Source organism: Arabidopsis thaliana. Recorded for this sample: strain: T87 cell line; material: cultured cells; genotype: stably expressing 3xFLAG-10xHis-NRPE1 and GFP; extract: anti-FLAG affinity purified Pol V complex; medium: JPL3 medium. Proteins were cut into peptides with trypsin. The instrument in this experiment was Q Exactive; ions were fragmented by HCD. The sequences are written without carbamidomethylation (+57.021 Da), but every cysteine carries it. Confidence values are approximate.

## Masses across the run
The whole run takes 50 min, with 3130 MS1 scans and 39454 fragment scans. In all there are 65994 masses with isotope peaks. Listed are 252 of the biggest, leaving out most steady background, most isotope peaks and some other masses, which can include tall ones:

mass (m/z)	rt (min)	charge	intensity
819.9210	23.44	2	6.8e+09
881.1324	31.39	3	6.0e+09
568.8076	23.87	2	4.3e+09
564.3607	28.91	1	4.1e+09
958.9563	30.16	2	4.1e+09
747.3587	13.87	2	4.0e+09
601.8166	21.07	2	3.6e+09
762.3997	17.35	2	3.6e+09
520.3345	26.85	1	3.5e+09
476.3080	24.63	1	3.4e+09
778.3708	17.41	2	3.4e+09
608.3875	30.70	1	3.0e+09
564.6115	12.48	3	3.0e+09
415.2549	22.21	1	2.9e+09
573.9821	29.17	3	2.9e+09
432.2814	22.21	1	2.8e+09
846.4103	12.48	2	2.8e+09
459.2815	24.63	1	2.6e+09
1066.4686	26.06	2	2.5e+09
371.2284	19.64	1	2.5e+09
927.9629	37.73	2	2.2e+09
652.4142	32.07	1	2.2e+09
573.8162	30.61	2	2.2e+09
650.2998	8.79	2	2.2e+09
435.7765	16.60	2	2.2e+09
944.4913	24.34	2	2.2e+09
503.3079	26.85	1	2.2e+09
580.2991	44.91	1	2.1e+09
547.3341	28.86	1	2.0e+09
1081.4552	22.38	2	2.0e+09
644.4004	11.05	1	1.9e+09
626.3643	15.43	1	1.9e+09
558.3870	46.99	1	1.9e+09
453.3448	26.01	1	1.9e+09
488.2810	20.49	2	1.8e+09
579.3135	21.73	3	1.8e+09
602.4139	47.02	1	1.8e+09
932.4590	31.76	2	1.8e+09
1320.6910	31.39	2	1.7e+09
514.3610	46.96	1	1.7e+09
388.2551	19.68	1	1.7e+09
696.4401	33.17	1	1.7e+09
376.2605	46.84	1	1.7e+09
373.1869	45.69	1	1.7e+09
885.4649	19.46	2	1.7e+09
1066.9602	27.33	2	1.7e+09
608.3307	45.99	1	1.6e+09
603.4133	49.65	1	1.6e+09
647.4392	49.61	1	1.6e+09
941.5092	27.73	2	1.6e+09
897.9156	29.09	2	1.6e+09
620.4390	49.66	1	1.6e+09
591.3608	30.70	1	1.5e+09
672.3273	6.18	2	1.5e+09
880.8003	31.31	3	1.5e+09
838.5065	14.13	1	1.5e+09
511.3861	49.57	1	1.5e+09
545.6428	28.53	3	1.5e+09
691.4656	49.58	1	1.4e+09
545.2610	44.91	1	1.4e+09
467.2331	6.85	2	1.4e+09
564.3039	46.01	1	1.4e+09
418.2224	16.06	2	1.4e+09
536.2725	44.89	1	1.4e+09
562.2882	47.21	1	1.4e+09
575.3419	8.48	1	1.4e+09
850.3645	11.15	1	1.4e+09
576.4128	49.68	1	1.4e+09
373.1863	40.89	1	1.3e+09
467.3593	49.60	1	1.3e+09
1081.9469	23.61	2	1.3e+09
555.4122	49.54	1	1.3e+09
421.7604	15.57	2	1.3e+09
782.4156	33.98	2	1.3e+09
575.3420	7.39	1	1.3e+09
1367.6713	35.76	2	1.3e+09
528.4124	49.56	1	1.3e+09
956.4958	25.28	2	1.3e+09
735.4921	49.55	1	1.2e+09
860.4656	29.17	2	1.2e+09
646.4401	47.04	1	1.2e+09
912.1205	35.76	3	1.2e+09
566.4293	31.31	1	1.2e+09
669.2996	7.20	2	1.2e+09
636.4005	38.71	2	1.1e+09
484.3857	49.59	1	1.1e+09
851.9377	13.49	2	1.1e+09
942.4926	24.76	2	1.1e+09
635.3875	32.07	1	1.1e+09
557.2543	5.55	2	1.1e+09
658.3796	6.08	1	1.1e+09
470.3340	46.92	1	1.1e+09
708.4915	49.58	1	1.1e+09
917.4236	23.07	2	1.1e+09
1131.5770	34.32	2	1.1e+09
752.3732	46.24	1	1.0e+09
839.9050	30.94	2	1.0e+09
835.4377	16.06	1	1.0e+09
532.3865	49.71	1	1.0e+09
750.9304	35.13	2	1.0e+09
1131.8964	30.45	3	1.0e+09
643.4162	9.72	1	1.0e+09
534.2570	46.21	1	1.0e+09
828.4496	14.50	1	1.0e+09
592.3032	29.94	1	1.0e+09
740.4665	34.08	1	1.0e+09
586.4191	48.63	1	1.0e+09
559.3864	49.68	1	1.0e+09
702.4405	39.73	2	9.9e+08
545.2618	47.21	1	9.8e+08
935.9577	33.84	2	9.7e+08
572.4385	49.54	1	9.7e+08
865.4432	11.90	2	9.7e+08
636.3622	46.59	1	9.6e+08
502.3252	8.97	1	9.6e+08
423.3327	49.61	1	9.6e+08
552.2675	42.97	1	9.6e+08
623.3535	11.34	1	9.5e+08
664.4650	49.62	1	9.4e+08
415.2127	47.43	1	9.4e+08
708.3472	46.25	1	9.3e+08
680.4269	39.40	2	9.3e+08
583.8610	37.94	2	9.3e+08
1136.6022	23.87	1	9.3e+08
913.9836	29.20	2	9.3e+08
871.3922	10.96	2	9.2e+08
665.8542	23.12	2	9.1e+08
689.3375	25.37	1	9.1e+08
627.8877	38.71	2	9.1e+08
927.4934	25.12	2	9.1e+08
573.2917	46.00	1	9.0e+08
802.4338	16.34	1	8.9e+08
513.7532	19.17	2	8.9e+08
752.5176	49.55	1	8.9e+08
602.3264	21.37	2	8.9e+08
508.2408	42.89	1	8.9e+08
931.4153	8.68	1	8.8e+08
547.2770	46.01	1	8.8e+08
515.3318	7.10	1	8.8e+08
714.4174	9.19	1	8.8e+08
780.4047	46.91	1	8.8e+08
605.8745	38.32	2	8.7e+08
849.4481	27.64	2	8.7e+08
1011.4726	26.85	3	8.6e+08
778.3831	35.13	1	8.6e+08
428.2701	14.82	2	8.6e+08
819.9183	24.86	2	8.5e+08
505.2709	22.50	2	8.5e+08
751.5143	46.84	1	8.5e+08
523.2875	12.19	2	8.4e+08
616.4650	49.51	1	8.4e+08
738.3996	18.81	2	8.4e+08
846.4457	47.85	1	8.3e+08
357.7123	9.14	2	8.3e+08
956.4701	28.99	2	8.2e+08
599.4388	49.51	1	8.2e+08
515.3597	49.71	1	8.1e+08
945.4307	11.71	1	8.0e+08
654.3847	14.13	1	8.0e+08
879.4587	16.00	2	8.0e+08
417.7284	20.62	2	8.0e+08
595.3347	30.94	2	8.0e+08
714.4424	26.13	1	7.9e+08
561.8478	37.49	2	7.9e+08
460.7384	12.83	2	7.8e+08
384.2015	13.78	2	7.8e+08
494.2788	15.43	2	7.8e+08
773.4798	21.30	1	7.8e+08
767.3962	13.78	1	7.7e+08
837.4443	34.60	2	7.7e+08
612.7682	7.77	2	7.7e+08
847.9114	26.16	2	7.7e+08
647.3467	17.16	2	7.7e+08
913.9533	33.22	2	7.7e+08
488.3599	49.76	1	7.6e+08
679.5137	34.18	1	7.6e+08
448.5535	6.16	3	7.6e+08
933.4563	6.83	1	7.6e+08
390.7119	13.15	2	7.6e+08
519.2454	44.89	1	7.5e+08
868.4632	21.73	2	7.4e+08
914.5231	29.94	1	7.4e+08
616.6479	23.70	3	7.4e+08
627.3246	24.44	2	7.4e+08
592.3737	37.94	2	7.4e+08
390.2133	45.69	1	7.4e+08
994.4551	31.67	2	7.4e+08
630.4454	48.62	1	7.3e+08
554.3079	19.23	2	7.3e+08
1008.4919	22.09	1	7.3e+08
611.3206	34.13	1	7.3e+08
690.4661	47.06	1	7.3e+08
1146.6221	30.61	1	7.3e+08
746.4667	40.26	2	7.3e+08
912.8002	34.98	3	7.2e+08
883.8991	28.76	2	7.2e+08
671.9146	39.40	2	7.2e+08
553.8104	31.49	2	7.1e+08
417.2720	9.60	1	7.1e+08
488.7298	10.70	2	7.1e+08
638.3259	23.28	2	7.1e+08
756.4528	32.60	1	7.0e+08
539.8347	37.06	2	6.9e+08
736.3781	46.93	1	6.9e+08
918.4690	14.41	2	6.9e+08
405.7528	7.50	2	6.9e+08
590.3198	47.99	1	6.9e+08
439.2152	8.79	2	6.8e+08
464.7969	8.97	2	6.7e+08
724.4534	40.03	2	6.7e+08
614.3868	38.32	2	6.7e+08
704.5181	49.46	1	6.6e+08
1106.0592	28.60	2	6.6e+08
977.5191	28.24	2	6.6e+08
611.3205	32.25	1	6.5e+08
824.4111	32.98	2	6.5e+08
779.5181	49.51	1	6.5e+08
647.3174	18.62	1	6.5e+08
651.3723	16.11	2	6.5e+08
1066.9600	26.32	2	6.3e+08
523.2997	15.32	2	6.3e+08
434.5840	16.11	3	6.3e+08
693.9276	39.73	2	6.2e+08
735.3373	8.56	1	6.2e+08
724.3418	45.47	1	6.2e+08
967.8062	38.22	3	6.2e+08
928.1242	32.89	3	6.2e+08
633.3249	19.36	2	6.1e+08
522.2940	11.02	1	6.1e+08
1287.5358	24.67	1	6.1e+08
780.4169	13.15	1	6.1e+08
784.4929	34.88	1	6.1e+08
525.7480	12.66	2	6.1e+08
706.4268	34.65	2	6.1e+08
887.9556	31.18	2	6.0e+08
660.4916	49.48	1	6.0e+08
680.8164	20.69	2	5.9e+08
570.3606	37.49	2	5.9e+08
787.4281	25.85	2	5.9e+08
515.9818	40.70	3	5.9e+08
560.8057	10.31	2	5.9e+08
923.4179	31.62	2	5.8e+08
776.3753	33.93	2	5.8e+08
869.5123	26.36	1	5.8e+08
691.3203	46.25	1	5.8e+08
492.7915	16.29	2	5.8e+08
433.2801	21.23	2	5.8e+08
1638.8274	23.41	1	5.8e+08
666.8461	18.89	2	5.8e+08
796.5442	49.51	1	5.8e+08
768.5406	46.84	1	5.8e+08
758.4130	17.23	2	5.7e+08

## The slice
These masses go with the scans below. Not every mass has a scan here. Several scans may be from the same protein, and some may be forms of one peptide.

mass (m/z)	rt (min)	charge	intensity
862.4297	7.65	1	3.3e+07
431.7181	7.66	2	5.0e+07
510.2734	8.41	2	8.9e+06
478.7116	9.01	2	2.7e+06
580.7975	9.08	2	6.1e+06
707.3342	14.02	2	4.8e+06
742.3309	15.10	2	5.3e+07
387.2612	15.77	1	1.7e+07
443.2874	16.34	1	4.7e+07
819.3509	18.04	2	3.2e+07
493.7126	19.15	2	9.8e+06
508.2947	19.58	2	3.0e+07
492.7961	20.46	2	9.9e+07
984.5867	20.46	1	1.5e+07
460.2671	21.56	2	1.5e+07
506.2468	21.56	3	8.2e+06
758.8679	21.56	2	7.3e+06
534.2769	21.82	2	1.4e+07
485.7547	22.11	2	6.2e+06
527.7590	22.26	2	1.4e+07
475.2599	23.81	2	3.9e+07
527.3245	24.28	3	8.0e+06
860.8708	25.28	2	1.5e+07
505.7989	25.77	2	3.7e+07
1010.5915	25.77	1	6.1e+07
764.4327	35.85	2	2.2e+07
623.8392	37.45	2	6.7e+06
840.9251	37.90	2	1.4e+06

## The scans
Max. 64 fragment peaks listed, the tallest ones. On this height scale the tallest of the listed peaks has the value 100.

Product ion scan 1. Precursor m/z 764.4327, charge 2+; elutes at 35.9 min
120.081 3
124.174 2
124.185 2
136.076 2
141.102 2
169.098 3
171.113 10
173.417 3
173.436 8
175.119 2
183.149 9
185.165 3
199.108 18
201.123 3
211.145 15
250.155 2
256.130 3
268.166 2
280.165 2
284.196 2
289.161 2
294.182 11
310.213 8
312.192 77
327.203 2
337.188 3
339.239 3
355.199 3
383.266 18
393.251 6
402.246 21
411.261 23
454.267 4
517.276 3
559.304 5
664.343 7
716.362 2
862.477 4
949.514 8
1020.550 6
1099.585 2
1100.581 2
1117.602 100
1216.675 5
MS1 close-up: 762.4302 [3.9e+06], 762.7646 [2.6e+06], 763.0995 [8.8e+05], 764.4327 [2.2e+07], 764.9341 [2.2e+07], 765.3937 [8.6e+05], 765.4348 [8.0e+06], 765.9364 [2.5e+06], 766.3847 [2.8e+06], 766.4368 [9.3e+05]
Peak annotations: 120.081 -> F immonium; 141.102 -> internal-PA-CO; 169.098 -> internal-PA; 171.113 -> a2; 175.119 -> y1; 183.149 -> internal-PL-CO; 199.108 -> b2; 211.145 -> internal-PL; 256.130 -> internal-PAS; 268.166 -> internal-VPA; 284.196 -> a3; 289.161 -> y3; 294.182 -> b3-H2O; 310.213 -> internal-PLV; 312.192 -> b3; 355.199 -> internal-VPAS; 383.266 -> a4; 393.251 -> b4-H2O; 402.246 -> y4; 411.261 -> b4; 454.267 -> internal-PASVV; 517.276 -> y5; 559.304 -> y11++; 664.343 -> y6; 862.477 -> y8; 949.514 -> y9; 1020.550 -> y10; 1099.585 -> y11-H2O; 1100.581 -> y11-NH3; 1117.602 -> y11; 1216.675 -> y12
Top hit: TPLVPASVVFDLGGR - high, 99%
From: Peptidase A1 domain-containing protein (C24_LOCUS274, A0A5S9SDS5)

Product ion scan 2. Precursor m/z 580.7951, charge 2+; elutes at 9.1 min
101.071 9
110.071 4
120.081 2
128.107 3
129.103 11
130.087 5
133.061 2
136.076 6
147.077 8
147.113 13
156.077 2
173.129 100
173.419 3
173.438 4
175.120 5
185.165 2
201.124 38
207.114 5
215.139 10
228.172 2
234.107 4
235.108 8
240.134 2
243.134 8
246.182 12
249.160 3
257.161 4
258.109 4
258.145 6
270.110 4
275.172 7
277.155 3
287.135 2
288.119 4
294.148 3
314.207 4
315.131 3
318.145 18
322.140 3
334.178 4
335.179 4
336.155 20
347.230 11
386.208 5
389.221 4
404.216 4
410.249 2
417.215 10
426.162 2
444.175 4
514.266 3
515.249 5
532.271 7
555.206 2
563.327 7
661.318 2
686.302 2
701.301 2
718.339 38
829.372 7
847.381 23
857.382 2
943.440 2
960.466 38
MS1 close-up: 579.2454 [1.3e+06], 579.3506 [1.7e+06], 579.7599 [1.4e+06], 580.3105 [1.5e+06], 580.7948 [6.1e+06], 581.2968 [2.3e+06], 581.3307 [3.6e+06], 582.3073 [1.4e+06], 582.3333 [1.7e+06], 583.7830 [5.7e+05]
Peak annotations: 101.071 -> Q immonium; 129.103 -> y1-H2O; 130.087 -> y1-NH3; 147.113 -> y1; 173.129 -> a2; 201.124 -> b2; 215.139 -> internal-LE-CO; 243.134 -> internal-LE; 257.161 -> y2-H2O; 258.109 -> internal-EQ; 258.145 -> y2-NH3; 275.172 -> y2; 314.207 -> b3; 315.131 -> internal-GEQ; 386.208 -> y3-H2O; 404.216 -> y3; 444.175 -> internal-EGEQ; 514.266 -> y4-H2O; 515.249 -> y4-NH3; 532.271 -> y4; 661.318 -> y5; 718.339 -> y6; 829.372 -> y7-H2O; 847.381 -> y7; 943.440 -> y8-NH3; 960.466 -> y8
Top hit: TVLEGEQEQK - high, 99%
From: Prefoldin subunit 1 (PFD1, Q94AF7)

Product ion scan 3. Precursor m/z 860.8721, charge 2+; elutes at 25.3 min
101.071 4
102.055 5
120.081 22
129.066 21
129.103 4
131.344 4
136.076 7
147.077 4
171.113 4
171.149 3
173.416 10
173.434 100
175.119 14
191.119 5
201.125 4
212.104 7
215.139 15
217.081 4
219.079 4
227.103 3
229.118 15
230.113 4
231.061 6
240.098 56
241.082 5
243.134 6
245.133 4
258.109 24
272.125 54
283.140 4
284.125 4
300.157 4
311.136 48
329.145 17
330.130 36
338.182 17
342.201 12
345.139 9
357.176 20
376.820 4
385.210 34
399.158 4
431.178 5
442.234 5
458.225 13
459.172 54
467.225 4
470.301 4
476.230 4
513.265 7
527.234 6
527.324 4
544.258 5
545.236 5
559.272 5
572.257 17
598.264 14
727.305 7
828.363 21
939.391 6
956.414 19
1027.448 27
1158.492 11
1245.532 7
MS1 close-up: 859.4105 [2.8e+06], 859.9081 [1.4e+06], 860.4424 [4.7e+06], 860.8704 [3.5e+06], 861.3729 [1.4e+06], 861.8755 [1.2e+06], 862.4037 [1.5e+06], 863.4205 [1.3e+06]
Peak annotations: 101.071 -> Q immonium; 102.055 -> a1; 120.081 -> F immonium; 136.076 -> Y immonium; 175.119 -> y1; 230.113 -> a2; 240.098 -> b2-H2O; 241.082 -> b2-NH3; 258.109 -> b2; 311.136 -> b3-H2O; 329.145 -> b3; 338.182 -> y2; 467.225 -> y3; 545.236 -> b5-H2O; 598.264 -> y4; 727.305 -> y5; 828.363 -> y6; 939.391 -> y7-NH3; 956.414 -> y7; 1027.448 -> y8; 1158.492 -> y9; 1245.532 -> y10
Top hit: EQAFSMAQTEMEYR - high, 99%
From: Mitochondrial import inner membrane translocase subunit TIM10 (TIM10, Q9ZW33)

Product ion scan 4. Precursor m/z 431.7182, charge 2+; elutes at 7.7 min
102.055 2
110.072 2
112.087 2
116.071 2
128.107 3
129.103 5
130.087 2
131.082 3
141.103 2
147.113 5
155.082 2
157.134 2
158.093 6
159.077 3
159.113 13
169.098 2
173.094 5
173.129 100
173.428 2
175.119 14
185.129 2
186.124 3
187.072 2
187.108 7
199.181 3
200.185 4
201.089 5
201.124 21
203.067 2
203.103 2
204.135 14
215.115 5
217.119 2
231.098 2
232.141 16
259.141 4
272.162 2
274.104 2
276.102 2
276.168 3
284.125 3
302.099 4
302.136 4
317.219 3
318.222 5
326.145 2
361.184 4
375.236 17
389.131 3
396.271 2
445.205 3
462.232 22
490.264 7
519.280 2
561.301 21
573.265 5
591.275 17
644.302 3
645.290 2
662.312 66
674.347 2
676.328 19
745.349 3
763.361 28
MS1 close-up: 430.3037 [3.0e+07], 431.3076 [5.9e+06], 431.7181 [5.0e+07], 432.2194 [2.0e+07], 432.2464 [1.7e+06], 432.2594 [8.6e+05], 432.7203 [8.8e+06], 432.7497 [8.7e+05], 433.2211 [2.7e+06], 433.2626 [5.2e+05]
Peak annotations: 112.087 -> R-NH3 immonium; 158.093 -> y1-NH3; 159.113 -> a2; 169.098 -> b2-H2O; 175.119 -> y1; 187.108 -> b2; 259.141 -> y2-NH3; 274.104 -> internal-SDA; 276.168 -> y2; 284.125 -> b3-H2O; 302.099 -> internal-DAD; 302.136 -> b3; 375.236 -> y3; 389.131 -> internal-SDAD; 490.264 -> y4; 561.301 -> y5; 676.328 -> y6; 745.349 -> y7-H2O; 763.361 -> y7
Top hit: VSDADVTR - high, 99%
From: Probable mitochondrial-processing peptidase subunit beta, mitochondrial (MPPbeta, Q42290)

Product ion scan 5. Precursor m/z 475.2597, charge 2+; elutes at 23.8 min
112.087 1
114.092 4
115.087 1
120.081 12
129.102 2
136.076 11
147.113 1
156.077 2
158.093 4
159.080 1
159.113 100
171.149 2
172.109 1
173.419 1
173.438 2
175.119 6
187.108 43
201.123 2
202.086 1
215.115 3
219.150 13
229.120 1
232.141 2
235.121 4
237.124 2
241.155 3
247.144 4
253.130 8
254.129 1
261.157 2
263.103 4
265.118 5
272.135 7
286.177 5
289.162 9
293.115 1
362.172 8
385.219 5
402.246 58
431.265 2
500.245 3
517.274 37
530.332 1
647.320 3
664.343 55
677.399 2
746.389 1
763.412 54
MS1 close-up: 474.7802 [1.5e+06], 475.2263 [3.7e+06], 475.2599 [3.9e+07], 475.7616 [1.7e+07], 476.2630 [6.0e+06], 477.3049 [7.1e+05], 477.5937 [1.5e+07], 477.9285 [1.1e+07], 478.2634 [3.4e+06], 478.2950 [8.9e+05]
Compared with scan 1, the neutral mass is about 578.35 Da lighter. Shared peaks include that scan's y1, y3, y4, y5 and y6.
Peak annotations: 112.087 -> R-NH3 immonium; 120.081 -> F immonium; 158.093 -> y1-NH3; 159.113 -> a2; 175.119 -> y1; 187.108 -> b2; 201.123 -> internal-DL-CO; 215.115 -> y2-NH3; 219.150 -> internal-VF-CO; 229.120 -> internal-DL; 232.141 -> y2; 247.144 -> internal-VF; 263.103 -> internal-FD; 272.135 -> y3-NH3; 286.177 -> b3; 289.162 -> y3; 362.172 -> internal-VFD; 385.219 -> y4-NH3; 402.246 -> y4; 500.245 -> y5-NH3; 517.274 -> y5; 647.320 -> y6-NH3; 664.343 -> y6; 746.389 -> y7-NH3; 763.412 -> y7
Top hit: SVVFDLGGR - high, 99%
From: Peptidase A1 domain-containing protein (C24_LOCUS274, A0A5S9SDS5)

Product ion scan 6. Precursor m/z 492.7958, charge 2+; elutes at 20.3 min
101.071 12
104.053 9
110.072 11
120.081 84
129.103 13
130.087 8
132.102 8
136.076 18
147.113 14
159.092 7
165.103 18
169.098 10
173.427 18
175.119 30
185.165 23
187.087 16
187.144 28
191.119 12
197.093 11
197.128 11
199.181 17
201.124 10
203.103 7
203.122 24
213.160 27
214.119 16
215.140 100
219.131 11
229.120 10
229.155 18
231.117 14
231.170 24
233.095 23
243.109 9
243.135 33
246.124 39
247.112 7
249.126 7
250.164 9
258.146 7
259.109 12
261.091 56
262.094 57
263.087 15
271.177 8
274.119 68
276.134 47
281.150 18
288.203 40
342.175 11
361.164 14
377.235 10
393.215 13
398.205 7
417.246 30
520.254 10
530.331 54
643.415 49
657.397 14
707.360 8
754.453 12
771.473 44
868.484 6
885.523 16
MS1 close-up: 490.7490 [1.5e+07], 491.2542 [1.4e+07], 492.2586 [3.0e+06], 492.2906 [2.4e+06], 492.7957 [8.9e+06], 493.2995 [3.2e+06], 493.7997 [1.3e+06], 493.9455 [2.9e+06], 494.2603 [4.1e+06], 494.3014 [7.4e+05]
Peak annotations: 101.071 -> Q immonium; 175.119 -> y1; 197.093 -> b2-NH3; 214.119 -> b2; 271.177 -> y2-NH3; 288.203 -> y2; 342.175 -> b3; 377.235 -> y6-H2O++; 417.246 -> y3; 530.331 -> y4; 643.415 -> y5; 754.453 -> y6-NH3; 771.473 -> y6; 868.484 -> y7-NH3; 885.523 -> y7
Top hit: VNQLIEIR - high, 99%
From: protein-synthesizing GTPase (At1g04170, A0A384KBB6)

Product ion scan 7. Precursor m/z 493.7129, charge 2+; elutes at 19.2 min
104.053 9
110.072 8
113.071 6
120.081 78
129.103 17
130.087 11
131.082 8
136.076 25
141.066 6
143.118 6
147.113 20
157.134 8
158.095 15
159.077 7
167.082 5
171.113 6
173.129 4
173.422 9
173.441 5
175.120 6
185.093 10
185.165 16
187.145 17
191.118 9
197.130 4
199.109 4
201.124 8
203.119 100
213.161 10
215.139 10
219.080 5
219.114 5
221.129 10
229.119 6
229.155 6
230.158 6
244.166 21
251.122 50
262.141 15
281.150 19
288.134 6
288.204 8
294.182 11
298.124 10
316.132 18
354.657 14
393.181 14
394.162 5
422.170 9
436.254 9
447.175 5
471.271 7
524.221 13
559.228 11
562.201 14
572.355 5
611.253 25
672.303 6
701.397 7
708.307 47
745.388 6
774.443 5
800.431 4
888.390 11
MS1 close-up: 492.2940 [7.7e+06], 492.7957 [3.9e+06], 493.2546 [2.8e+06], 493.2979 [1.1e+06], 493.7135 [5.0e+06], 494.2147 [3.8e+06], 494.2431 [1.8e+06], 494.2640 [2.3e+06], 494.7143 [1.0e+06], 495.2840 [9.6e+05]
Peak annotations: 104.053 -> M immonium; 120.081 -> F immonium; 129.103 -> y1-H2O; 130.087 -> y1-NH3; 147.113 -> y1; 251.122 -> a2; 262.141 -> y2; 298.124 -> internal-MPS-H2O; 316.132 -> internal-MPS; 354.657 -> y6++; 393.181 -> y3; 447.175 -> internal-MPSM; 524.221 -> y4; 562.201 -> internal-PSMMD; 611.253 -> y5; 708.307 -> y6
Top hit: FMPSMMDK - high, 99%
From: ribulose-phosphate 3-epimerase (AT9943_LOCUS4496, A0A7G2E5Z7)

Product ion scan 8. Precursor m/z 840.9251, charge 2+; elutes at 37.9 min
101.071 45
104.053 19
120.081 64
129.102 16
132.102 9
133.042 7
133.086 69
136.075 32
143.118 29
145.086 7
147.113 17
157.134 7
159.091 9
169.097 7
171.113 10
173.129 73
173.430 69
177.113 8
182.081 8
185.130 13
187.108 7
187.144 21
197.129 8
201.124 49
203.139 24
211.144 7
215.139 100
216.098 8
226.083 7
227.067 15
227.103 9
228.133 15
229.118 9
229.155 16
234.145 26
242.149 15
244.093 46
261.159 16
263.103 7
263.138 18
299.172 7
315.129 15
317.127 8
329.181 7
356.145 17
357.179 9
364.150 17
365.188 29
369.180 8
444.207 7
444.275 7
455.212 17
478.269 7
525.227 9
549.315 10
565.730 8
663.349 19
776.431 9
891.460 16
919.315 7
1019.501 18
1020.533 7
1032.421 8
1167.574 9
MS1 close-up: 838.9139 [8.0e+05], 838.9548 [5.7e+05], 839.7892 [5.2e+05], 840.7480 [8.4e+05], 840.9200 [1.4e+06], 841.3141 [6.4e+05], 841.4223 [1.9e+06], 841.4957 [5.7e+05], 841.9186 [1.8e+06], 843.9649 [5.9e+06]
Peak annotations: 101.071 -> Q immonium; 104.053 -> M immonium; 120.081 -> F immonium; 129.102 -> y1-H2O; 147.113 -> y1; 173.129 -> a2; 201.124 -> b2; 234.145 -> y2; 299.172 -> internal-LNA; 315.129 -> internal-QDA; 329.181 -> b3; 357.179 -> internal-LQD; 365.188 -> y3; 444.207 -> b4; 478.269 -> y4; 663.349 -> y6; 776.431 -> y7; 891.460 -> y8
Top hit: SLQDAFQDLNALMSK - fairly high, 90%
From: Vacuolar protein sorting-associated protein 36 (VPS36, Q9FF81)

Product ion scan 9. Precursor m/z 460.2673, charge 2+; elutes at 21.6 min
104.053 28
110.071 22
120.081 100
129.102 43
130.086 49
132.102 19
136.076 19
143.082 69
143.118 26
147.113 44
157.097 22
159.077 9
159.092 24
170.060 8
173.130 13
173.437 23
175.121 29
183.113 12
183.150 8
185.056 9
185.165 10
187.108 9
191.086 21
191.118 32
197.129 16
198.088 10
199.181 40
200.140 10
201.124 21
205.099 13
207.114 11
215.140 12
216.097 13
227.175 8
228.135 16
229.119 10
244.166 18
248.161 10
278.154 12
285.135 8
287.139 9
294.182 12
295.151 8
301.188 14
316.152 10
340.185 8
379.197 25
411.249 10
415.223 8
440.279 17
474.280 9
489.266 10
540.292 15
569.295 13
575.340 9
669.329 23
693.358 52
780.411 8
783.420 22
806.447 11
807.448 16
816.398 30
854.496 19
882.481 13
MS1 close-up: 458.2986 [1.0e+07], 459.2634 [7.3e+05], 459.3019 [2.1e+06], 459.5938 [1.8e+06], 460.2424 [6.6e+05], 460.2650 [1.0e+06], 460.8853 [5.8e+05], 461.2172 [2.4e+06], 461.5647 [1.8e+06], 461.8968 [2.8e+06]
Peak annotations: 120.081 -> F immonium; 129.102 -> y1-H2O; 130.086 -> y1-NH3; 147.113 -> y1; 199.181 -> a2; 227.175 -> b2; 244.166 -> y2; 301.188 -> y3; 489.266 -> y5; 693.358 -> y7; 806.447 -> y8
Top hit: LLGFSTGPK - high, 99%
From: Protein arginine N-methyltransferase 1.1 (PRMT11, Q9SU94)

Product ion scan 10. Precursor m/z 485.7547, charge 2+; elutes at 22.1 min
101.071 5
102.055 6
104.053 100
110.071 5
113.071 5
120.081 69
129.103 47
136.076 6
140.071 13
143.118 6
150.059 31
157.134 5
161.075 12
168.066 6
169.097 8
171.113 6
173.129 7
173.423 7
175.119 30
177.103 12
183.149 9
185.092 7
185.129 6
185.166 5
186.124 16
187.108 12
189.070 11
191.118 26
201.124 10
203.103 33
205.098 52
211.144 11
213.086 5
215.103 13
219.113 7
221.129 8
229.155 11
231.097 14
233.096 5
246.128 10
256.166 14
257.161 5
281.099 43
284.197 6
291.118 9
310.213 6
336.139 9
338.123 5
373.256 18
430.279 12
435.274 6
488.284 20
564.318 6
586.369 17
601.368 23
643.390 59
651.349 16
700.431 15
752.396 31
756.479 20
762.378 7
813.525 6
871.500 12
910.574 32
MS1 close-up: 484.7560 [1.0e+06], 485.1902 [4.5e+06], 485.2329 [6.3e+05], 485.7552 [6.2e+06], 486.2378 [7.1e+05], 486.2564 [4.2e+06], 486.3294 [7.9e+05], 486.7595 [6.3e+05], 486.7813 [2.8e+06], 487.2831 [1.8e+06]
Peak annotations: 102.055 -> E immonium; 120.081 -> F immonium; 175.119 -> y1; 191.118 -> a2; 219.113 -> b2; 435.274 -> y3; 564.318 -> y4; 651.349 -> y5; 752.396 -> y6
Top hit: AFTSEFIR - high, 99%
From: a variant or close relative of Peptidase A1 domain-containing protein (C24_LOCUS274, A0A5S9SDS5)
Likely interfering peptide: TEEGKPLVLDVVR, charge 3, m/z 485.61; its peaks: 231.097 -> b2; 373.256 -> y3; 488.284 -> y4; 601.368 -> y5; 813.525 -> y7; 910.574 -> y8

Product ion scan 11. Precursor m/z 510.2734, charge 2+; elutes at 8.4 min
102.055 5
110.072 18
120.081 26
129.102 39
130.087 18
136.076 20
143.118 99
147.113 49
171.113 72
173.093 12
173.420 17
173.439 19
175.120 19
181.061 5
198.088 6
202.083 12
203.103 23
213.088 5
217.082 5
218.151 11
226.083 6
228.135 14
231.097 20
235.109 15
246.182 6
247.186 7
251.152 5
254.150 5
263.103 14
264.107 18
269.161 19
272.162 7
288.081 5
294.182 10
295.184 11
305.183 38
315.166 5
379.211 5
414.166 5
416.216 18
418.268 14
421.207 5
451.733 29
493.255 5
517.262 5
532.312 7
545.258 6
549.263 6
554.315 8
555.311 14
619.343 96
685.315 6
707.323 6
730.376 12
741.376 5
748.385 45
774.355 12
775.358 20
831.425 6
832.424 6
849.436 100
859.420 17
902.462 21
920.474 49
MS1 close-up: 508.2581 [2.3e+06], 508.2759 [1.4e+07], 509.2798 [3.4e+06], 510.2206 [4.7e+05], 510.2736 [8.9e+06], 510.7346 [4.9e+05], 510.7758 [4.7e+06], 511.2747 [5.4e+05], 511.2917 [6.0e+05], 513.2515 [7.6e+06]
Peak annotations: 102.055 -> E immonium; 129.102 -> y1-H2O; 130.087 -> y1-NH3; 143.118 -> a2; 147.113 -> y1; 171.113 -> b2; 173.093 -> internal-AT; 202.083 -> internal-SN; 203.103 -> internal-TE-CO; 213.088 -> internal-TE-H2O; 217.082 -> internal-ES; 218.151 -> y2; 228.135 -> internal-NL; 231.097 -> internal-TE; 254.150 -> b3-H2O; 272.162 -> b3; 305.183 -> y3; 315.166 -> internal-SNL; 416.216 -> y8-H2O++; 418.268 -> y4; 451.733 -> y9-H2O++; 532.312 -> y5; 619.343 -> y6; 730.376 -> y7-H2O; 748.385 -> y7; 831.425 -> y8-H2O; 849.436 -> y8; 902.462 -> y9-H2O; 920.474 -> y9
Top hit: VATESNLSAK - high, 99%
From: Probable mitochondrial-processing peptidase subunit beta, mitochondrial (MPPbeta, Q42290)

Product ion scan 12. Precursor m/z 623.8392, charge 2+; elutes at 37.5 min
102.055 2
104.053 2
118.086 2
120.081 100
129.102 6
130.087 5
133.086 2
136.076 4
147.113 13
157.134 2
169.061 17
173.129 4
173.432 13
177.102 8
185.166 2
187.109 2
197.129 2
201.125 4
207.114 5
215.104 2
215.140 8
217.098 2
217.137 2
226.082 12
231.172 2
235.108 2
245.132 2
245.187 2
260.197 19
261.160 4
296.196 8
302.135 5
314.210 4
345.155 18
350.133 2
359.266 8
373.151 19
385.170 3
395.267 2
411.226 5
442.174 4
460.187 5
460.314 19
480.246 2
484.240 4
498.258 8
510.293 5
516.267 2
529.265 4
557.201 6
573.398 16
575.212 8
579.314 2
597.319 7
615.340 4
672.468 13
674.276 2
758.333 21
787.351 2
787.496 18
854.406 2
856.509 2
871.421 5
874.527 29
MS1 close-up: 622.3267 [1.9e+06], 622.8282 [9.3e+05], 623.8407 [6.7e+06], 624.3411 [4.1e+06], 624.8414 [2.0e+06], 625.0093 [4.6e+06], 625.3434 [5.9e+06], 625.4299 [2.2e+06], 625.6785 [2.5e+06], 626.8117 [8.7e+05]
Peak annotations: 120.081 -> F immonium; 129.102 -> y1-H2O; 130.087 -> y1-NH3; 147.113 -> y1; 169.061 -> b2; 173.129 -> internal-TV-CO; 187.109 -> internal-DV-CO; 197.129 -> internal-IT-H2O; 201.125 -> internal-TV; 207.114 -> internal-FS-CO; 215.104 -> internal-DV; 215.140 -> internal-IT; 217.098 -> internal-FS-H2O; 226.082 -> b3; 235.108 -> internal-FS; 260.197 -> y2; 296.196 -> internal-VIT-H2O; 302.135 -> internal-SDV; 314.210 -> internal-VIT; 345.155 -> a4; 350.133 -> internal-FSD; 359.266 -> y3; 373.151 -> b4; 442.174 -> b5-H2O; 460.187 -> b5; 460.314 -> y4; 557.201 -> b6-H2O; 573.398 -> y5; 575.212 -> b6; 579.314 -> y11-H2O++; 672.468 -> y6; 674.276 -> b7; 787.496 -> y7; 856.509 -> y8-H2O; 874.527 -> y8
Top hit: AN[Ammonia-loss]GFSDVITVLK - medium, 75%
From: Protein arginine N-methyltransferase 1.1 (PRMT11, Q9SU94), if the peptide is right

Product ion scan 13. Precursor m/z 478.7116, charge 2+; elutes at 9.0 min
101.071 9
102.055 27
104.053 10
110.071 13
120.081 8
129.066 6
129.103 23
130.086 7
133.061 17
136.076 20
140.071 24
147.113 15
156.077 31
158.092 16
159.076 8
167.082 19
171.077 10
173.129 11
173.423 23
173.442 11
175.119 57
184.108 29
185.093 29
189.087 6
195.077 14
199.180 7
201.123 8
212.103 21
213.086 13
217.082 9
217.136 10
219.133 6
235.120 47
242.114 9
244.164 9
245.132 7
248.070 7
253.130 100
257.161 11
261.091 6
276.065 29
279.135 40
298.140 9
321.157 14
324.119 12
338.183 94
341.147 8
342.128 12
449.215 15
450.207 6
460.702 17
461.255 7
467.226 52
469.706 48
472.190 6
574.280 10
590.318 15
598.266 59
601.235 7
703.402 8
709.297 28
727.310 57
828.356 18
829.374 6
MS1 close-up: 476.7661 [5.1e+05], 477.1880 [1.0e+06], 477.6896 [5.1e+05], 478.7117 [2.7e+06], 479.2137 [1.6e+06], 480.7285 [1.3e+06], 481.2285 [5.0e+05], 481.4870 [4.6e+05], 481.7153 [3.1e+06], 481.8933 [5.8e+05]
Compared with scan 3, this peptide measures about 764.32 Da lighter. Shared peaks include that scan's y1, y2, y3, y4, y5 and y6.
Peak annotations: 101.071 -> a1; 102.055 -> E immonium; 104.053 -> M immonium; 136.076 -> Y immonium; 158.092 -> y1-NH3; 175.119 -> y1; 212.103 -> b2-H2O; 213.086 -> b2-NH3; 261.091 -> internal-EM; 321.157 -> y2-NH3; 338.183 -> y2; 341.147 -> b3-H2O; 342.128 -> b3-NH3; 449.215 -> y3-H2O; 467.226 -> y3; 469.706 -> precursor-H2O++; 472.190 -> b4-H2O; 598.266 -> y4; 601.235 -> b5-H2O; 709.297 -> y5-H2O; 727.310 -> y5; 828.356 -> y6
Top hit: QTEMEYR - high, 99%
From: Mitochondrial import inner membrane translocase subunit TIM10 (TIM10, Q9ZW33)

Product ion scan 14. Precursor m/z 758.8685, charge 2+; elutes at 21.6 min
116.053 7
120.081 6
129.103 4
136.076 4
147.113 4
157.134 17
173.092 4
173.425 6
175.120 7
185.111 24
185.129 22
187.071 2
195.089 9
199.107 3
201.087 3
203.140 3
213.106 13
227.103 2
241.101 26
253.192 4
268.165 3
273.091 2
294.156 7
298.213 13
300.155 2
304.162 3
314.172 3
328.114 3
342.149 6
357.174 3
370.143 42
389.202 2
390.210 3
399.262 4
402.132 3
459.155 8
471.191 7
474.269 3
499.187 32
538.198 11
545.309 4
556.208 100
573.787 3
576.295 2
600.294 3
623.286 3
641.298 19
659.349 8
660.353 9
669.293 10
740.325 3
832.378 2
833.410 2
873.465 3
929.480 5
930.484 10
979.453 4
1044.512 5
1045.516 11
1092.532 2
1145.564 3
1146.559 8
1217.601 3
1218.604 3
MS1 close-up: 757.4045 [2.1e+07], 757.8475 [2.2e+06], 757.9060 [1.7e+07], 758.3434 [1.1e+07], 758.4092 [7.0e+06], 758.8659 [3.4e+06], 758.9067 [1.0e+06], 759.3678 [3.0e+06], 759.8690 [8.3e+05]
Peak annotations: 120.081 -> F immonium; 175.120 -> y1; 195.089 -> b2; 294.156 -> b3; 390.210 -> y4; 832.378 -> y8; 979.453 -> y9; 1092.532 -> y10
Top hit: GHVMLFETPDASGR - fairly high, 90%
From: NAD-dependent epimerase/dehydratase domain-containing protein (At2g02400, A0A654ERB4)

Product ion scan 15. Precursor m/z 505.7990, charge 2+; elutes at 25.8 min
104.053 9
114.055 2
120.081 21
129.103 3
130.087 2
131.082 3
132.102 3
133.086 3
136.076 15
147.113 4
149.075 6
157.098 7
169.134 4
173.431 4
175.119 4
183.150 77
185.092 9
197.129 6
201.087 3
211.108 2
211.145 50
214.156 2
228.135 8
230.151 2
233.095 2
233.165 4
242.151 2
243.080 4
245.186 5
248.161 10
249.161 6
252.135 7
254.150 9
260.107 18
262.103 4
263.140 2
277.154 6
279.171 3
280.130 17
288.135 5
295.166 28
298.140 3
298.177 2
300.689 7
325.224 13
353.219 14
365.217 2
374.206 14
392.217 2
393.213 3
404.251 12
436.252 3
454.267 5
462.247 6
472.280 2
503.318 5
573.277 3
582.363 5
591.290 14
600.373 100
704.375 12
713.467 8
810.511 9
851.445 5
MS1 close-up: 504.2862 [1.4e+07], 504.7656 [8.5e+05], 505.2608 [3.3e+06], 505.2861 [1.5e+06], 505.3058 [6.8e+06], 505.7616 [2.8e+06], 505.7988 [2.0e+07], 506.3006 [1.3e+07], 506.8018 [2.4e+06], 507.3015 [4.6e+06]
Peak annotations: 114.055 -> b1; 129.103 -> y1-H2O; 130.087 -> y1-NH3; 147.113 -> y1; 201.087 -> b2; 230.151 -> y2-H2O; 248.161 -> y2; 254.150 -> internal-PVG; 280.130 -> b3-H2O; 298.140 -> b3; 298.177 -> internal-SPI; 300.689 -> y6++; 353.219 -> internal-PVGV; 393.213 -> b4-H2O; 404.251 -> y4; 454.267 -> internal-PVGVT; 503.318 -> y5; 582.363 -> y6-H2O; 600.373 -> y6; 810.511 -> y8
Top hit: [Acetyl]-ASPIPVGVTK - high, 99%
From: Mitochondrial import inner membrane translocase subunit TIM10 (TIM10, Q9ZW33)

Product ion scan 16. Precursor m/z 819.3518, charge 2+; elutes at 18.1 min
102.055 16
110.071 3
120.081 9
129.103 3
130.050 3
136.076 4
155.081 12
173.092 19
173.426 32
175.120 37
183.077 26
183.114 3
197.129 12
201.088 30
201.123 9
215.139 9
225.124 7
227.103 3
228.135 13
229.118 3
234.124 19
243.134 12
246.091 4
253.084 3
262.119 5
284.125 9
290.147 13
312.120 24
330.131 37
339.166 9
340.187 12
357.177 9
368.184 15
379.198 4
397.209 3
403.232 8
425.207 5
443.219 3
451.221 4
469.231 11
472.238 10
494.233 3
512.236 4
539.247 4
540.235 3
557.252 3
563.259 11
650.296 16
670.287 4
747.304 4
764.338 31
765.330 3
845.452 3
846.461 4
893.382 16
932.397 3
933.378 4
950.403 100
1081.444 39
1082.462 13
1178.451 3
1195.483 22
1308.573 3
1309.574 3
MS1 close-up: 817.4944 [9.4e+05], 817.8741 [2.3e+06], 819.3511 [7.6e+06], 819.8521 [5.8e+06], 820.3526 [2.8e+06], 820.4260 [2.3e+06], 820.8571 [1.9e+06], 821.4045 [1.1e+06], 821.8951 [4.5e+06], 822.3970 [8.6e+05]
Peak annotations: 102.055 -> a1; 173.092 -> a2; 175.120 -> y1; 183.077 -> b2-H2O; 201.088 -> b2; 201.123 -> internal-ID-CO; 215.139 -> internal-EL-CO; 225.124 -> internal-EL-H2O; 228.135 -> internal-LN; 229.118 -> internal-ID; 243.134 -> internal-EL; 246.091 -> internal-NM; 290.147 -> y2; 312.120 -> b3-H2O; 330.131 -> b3; 339.166 -> internal-ELN-H2O; 357.177 -> internal-ELN; 403.232 -> y3; 425.207 -> b4-H2O; 443.219 -> b4; 539.247 -> b5-H2O; 540.235 -> b5-NH3; 563.259 -> y4; 650.296 -> y5; 670.287 -> b6-H2O; 764.338 -> y6; 893.382 -> y7; 932.397 -> y8-H2O; 933.378 -> y8-NH3; 950.403 -> y8; 1081.444 -> y9; 1178.451 -> y10-NH3; 1195.483 -> y10; 1308.573 -> y11; 1309.574 -> y11 M+1
Top hit: EAELNMGENSCIDR - high, 99%
From: Mitochondrial import inner membrane translocase subunit TIM10 (TIM10, Q9ZW33)

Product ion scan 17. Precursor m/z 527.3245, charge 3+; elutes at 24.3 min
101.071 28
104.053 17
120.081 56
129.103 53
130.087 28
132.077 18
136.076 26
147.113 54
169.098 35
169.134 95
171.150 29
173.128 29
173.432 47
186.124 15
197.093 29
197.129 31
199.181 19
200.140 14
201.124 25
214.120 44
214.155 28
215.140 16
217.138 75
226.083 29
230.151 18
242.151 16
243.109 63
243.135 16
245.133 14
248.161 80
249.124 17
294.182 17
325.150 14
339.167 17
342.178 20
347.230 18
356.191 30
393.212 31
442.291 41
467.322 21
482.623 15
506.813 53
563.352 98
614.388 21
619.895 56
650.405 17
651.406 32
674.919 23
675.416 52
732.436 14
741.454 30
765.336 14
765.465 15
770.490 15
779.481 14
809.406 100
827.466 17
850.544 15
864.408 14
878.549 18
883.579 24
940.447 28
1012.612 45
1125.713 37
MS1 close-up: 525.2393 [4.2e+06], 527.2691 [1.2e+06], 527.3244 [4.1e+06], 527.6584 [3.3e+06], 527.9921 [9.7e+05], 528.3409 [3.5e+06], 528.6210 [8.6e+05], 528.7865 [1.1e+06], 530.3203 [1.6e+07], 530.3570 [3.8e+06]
Relative to scan 6, the neutral mass is about 595.37 Da heavier. The peaks in common include scan 6's b2 and b3. Shifted by that mass: scan 6's y1 to 770.490 (y7 here), y2 to 883.579 (y8 here), y3 to 1012.612 (y9 here).
Peak annotations: 101.071 -> Q immonium; 129.103 -> y1-H2O; 130.087 -> y1-NH3; 147.113 -> y1; 186.124 -> a2; 197.093 -> b2-NH3; 214.120 -> b2; 230.151 -> y2-H2O; 248.161 -> y2; 325.150 -> b3-NH3; 342.178 -> b3; 347.230 -> y3; 356.191 -> internal-NQL; 442.291 -> y8++; 506.813 -> y9++; 563.352 -> y10++; 614.388 -> y6; 619.895 -> y11++; 674.919 -> y12-H2O++; 675.416 -> y12-NH3++; 732.436 -> y13-NH3++; 770.490 -> y7; 883.579 -> y8; 1012.612 -> y9
Top hit: VNQLIEIRPGIVTK - high, 99%
From: protein-synthesizing GTPase (At1g04170, A0A384KBB6)

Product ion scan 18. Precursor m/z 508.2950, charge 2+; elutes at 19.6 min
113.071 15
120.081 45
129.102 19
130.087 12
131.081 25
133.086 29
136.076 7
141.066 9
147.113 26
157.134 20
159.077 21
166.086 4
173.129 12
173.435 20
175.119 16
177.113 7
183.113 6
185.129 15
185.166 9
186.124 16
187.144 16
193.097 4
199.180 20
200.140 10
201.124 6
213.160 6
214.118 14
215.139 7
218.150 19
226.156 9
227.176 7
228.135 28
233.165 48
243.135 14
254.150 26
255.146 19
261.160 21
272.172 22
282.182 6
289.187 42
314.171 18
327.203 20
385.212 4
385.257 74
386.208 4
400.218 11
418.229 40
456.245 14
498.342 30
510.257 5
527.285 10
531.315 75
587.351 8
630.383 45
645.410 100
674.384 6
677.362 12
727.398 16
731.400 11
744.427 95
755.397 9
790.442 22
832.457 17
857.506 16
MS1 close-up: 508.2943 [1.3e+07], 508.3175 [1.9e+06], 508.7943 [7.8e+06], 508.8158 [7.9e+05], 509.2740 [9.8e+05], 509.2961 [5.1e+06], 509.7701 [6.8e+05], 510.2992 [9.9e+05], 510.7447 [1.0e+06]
Peak annotations: 129.102 -> y1-H2O; 130.087 -> y1-NH3; 131.081 -> a2; 141.066 -> b2-H2O; 147.113 -> y1; 159.077 -> b2; 200.140 -> y2-H2O; 201.124 -> y2-NH3; 218.150 -> y2; 254.150 -> b3-H2O; 289.187 -> y3; 314.171 -> internal-LEA; 327.203 -> internal-INV; 386.208 -> b4; 400.218 -> y4-H2O; 418.229 -> y4; 456.245 -> internal-NVLE; 531.315 -> y5; 630.383 -> y6; 727.398 -> b7; 744.427 -> y7; 857.506 -> y8
Top hit: GTINVLEAAK - high, 99%
From: NAD-dependent epimerase/dehydratase domain-containing protein (At2g02400, A0A654ERB4)

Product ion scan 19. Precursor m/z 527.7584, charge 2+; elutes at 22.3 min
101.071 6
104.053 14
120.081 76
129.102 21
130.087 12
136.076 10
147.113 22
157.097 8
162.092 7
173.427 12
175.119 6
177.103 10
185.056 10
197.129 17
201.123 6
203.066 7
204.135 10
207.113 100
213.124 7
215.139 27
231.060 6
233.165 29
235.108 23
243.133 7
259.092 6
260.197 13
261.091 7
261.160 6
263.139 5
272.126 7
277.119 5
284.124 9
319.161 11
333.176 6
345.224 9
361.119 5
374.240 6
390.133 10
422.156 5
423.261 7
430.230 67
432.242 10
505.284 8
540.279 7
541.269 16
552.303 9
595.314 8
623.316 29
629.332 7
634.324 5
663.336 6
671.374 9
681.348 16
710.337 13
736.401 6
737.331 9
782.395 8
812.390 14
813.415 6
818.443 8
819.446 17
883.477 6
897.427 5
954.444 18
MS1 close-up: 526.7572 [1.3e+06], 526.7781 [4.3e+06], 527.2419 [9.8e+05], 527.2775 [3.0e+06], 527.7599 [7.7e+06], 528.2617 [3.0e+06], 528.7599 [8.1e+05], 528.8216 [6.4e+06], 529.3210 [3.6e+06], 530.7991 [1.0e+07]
Peak annotations: 104.053 -> M immonium; 129.102 -> y1-H2O; 130.087 -> y1-NH3; 136.076 -> Y immonium; 147.113 -> y1; 215.139 -> a2; 243.133 -> b2; 260.197 -> y2; 423.261 -> y3; 552.303 -> y4; 663.336 -> y5-H2O; 681.348 -> y5; 812.390 -> y6
Top hit: ELMEEYIK - fairly high, 90%
From: Homoarginine-6-hydroxylase 2-ODD-C23.1 (2ODDC23.1, Q84MB6) (or a close relative)

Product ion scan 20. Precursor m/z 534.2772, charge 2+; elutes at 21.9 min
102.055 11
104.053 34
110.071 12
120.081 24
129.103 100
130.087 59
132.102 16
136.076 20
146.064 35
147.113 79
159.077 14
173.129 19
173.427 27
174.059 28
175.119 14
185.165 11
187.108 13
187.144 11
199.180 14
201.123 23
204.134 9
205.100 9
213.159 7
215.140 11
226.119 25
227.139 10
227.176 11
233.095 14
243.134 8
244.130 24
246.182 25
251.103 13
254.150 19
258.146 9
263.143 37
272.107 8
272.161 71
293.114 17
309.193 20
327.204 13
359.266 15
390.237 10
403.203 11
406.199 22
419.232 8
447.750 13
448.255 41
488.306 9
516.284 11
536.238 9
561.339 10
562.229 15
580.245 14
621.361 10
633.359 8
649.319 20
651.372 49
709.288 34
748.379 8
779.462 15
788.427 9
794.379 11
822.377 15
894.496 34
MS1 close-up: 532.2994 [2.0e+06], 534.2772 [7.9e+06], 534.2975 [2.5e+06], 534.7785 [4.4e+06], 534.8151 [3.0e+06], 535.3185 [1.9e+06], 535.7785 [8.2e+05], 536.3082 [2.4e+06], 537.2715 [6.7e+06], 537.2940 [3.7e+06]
Peak annotations: 102.055 -> E immonium; 104.053 -> M immonium; 129.103 -> y1-H2O; 130.087 -> y1-NH3; 136.076 -> Y immonium; 146.064 -> a1; 147.113 -> y1; 174.059 -> b1; 246.182 -> y2; 359.266 -> y3; 390.237 -> y6++; 406.199 -> internal-YEL; 447.750 -> y7++; 488.306 -> y4; 536.238 -> internal-DKYE; 562.229 -> b4-H2O; 580.245 -> b4; 633.359 -> y5-H2O; 651.372 -> y5; 709.288 -> b5; 779.462 -> y6; 794.379 -> a6; 822.377 -> b6; 894.496 -> y7
Top hit: [Acetyl]-MDKYELVK - high, 99%
From: Serine/threonine-protein kinase SRK2B (SRK2B, Q9C958) (or a close relative)

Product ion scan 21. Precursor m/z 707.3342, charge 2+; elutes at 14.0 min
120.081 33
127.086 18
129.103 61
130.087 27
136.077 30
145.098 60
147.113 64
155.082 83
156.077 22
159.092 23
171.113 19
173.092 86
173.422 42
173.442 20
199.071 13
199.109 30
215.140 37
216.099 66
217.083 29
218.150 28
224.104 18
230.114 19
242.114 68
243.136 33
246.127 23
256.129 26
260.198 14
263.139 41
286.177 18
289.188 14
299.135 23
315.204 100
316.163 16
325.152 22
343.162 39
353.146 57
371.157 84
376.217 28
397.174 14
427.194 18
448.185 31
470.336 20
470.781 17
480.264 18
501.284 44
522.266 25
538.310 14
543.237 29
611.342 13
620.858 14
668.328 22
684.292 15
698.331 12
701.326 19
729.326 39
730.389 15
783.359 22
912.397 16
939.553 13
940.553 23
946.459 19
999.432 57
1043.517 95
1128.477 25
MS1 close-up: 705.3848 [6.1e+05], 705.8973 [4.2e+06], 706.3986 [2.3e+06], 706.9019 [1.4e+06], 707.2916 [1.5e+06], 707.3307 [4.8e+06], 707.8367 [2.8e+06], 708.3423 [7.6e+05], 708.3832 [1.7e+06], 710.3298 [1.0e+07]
Peak annotations: 127.086 -> a2; 129.103 -> y1-H2O; 130.087 -> y1-NH3; 147.113 -> y1; 155.082 -> b2; 159.092 -> W immonium; 218.150 -> y2; 224.104 -> b3-H2O; 242.114 -> b3; 315.204 -> y3; 343.162 -> a4; 353.146 -> b4-H2O; 371.157 -> b4; 501.284 -> y4; 522.266 -> y9++; 684.292 -> b7; 698.331 -> precursor-H2O++; 729.326 -> internal-PSETQW; 730.389 -> y6; 946.459 -> y8; 1043.517 -> y9
Top hit: PGSEPSETQWPAK - fairly high, 90%
From: Alanine--tRNA ligase (ALATS, P36428)

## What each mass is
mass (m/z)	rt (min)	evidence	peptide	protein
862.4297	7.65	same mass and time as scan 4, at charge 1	VSDADVTR	MPPbeta
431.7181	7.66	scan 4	VSDADVTR	MPPbeta
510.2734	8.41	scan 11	VATESNLSAK	MPPbeta
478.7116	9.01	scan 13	QTEMEYR	TIM10
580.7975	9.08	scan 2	TVLEGEQEQK	PFD1
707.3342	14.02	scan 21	PGSEPSETQWPAK	ALATS
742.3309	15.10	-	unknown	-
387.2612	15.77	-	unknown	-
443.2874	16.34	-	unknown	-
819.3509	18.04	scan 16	EAELNMGENSCIDR	TIM10
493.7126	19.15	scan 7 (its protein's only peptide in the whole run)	FMPSMMDK	ribulose-phosphate 3-epimerase (A0A7G2E5Z7) (rests on one peptide)
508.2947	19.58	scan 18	GTINVLEAAK	NAD-dependent epimerase/dehydratase domain-containing protein (A0A654ERB4)
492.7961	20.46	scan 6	VNQLIEIR	protein-synthesizing GTPase (A0A384KBB6)
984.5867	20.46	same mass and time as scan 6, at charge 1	VNQLIEIR	protein-synthesizing GTPase (A0A384KBB6)
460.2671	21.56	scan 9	LLGFSTGPK	PRMT11
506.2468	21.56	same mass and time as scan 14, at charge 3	GHVMLFETPDASGR	NAD-dependent epimerase/dehydratase domain-containing protein (A0A654ERB4)
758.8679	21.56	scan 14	GHVMLFETPDASGR	NAD-dependent epimerase/dehydratase domain-containing protein (A0A654ERB4)
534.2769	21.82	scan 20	[Acetyl]-MDKYELVK	SRK2B (or a close relative)
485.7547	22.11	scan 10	AFTSEFIR	a variant or close relative of Peptidase A1 domain-containing protein (A0A5S9SDS5)
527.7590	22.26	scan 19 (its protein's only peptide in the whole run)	ELMEEYIK	2ODDC23.1 (or a close relative) (rests on one peptide)
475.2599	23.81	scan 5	SVVFDLGGR	Peptidase A1 domain-containing protein (A0A5S9SDS5)
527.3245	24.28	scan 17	VNQLIEIRPGIVTK	protein-synthesizing GTPase (A0A384KBB6)
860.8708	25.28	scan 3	EQAFSMAQTEMEYR	TIM10
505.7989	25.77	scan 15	[Acetyl]-ASPIPVGVTK	TIM10
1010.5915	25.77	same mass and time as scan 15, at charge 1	[Acetyl]-ASPIPVGVTK	TIM10
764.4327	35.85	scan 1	TPLVPASVVFDLGGR	Peptidase A1 domain-containing protein (A0A5S9SDS5)
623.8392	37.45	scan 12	AN[Ammonia-loss]GFSDVITVLK (uncertain)	PRMT11, if the peptide is right
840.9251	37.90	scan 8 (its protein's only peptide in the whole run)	SLQDAFQDLNALMSK	VPS36 (rests on one peptide)

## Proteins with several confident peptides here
- Scans 1, 5 and 10: 3 peptides of Peptidase A1 domain-containing protein (C24_LOCUS274, A0A5S9SDS5) or of its close relatives.
- Scans 3, 13, 15 and 16: 4 peptides of Mitochondrial import inner membrane translocase subunit TIM10 (TIM10, Q9ZW33). These scans cover residues 2-25 and 47-60 of its 83 residues.
- Scans 4 and 11: 2 peptides of Probable mitochondrial-processing peptidase subunit beta, mitochondrial (MPPbeta, Q42290). These scans cover residues 108-117 and 434-441 of its 531 residues.
- Scans 6 and 17: 2 peptides of protein-synthesizing GTPase (At1g04170, A0A384KBB6). These scans cover residues 283-296 of its 465 residues.
- Scans 14 and 18: 2 peptides of NAD-dependent epimerase/dehydratase domain-containing protein (At2g02400, A0A654ERB4). These scans cover residues 103-112 and 231-244 of its 318 residues.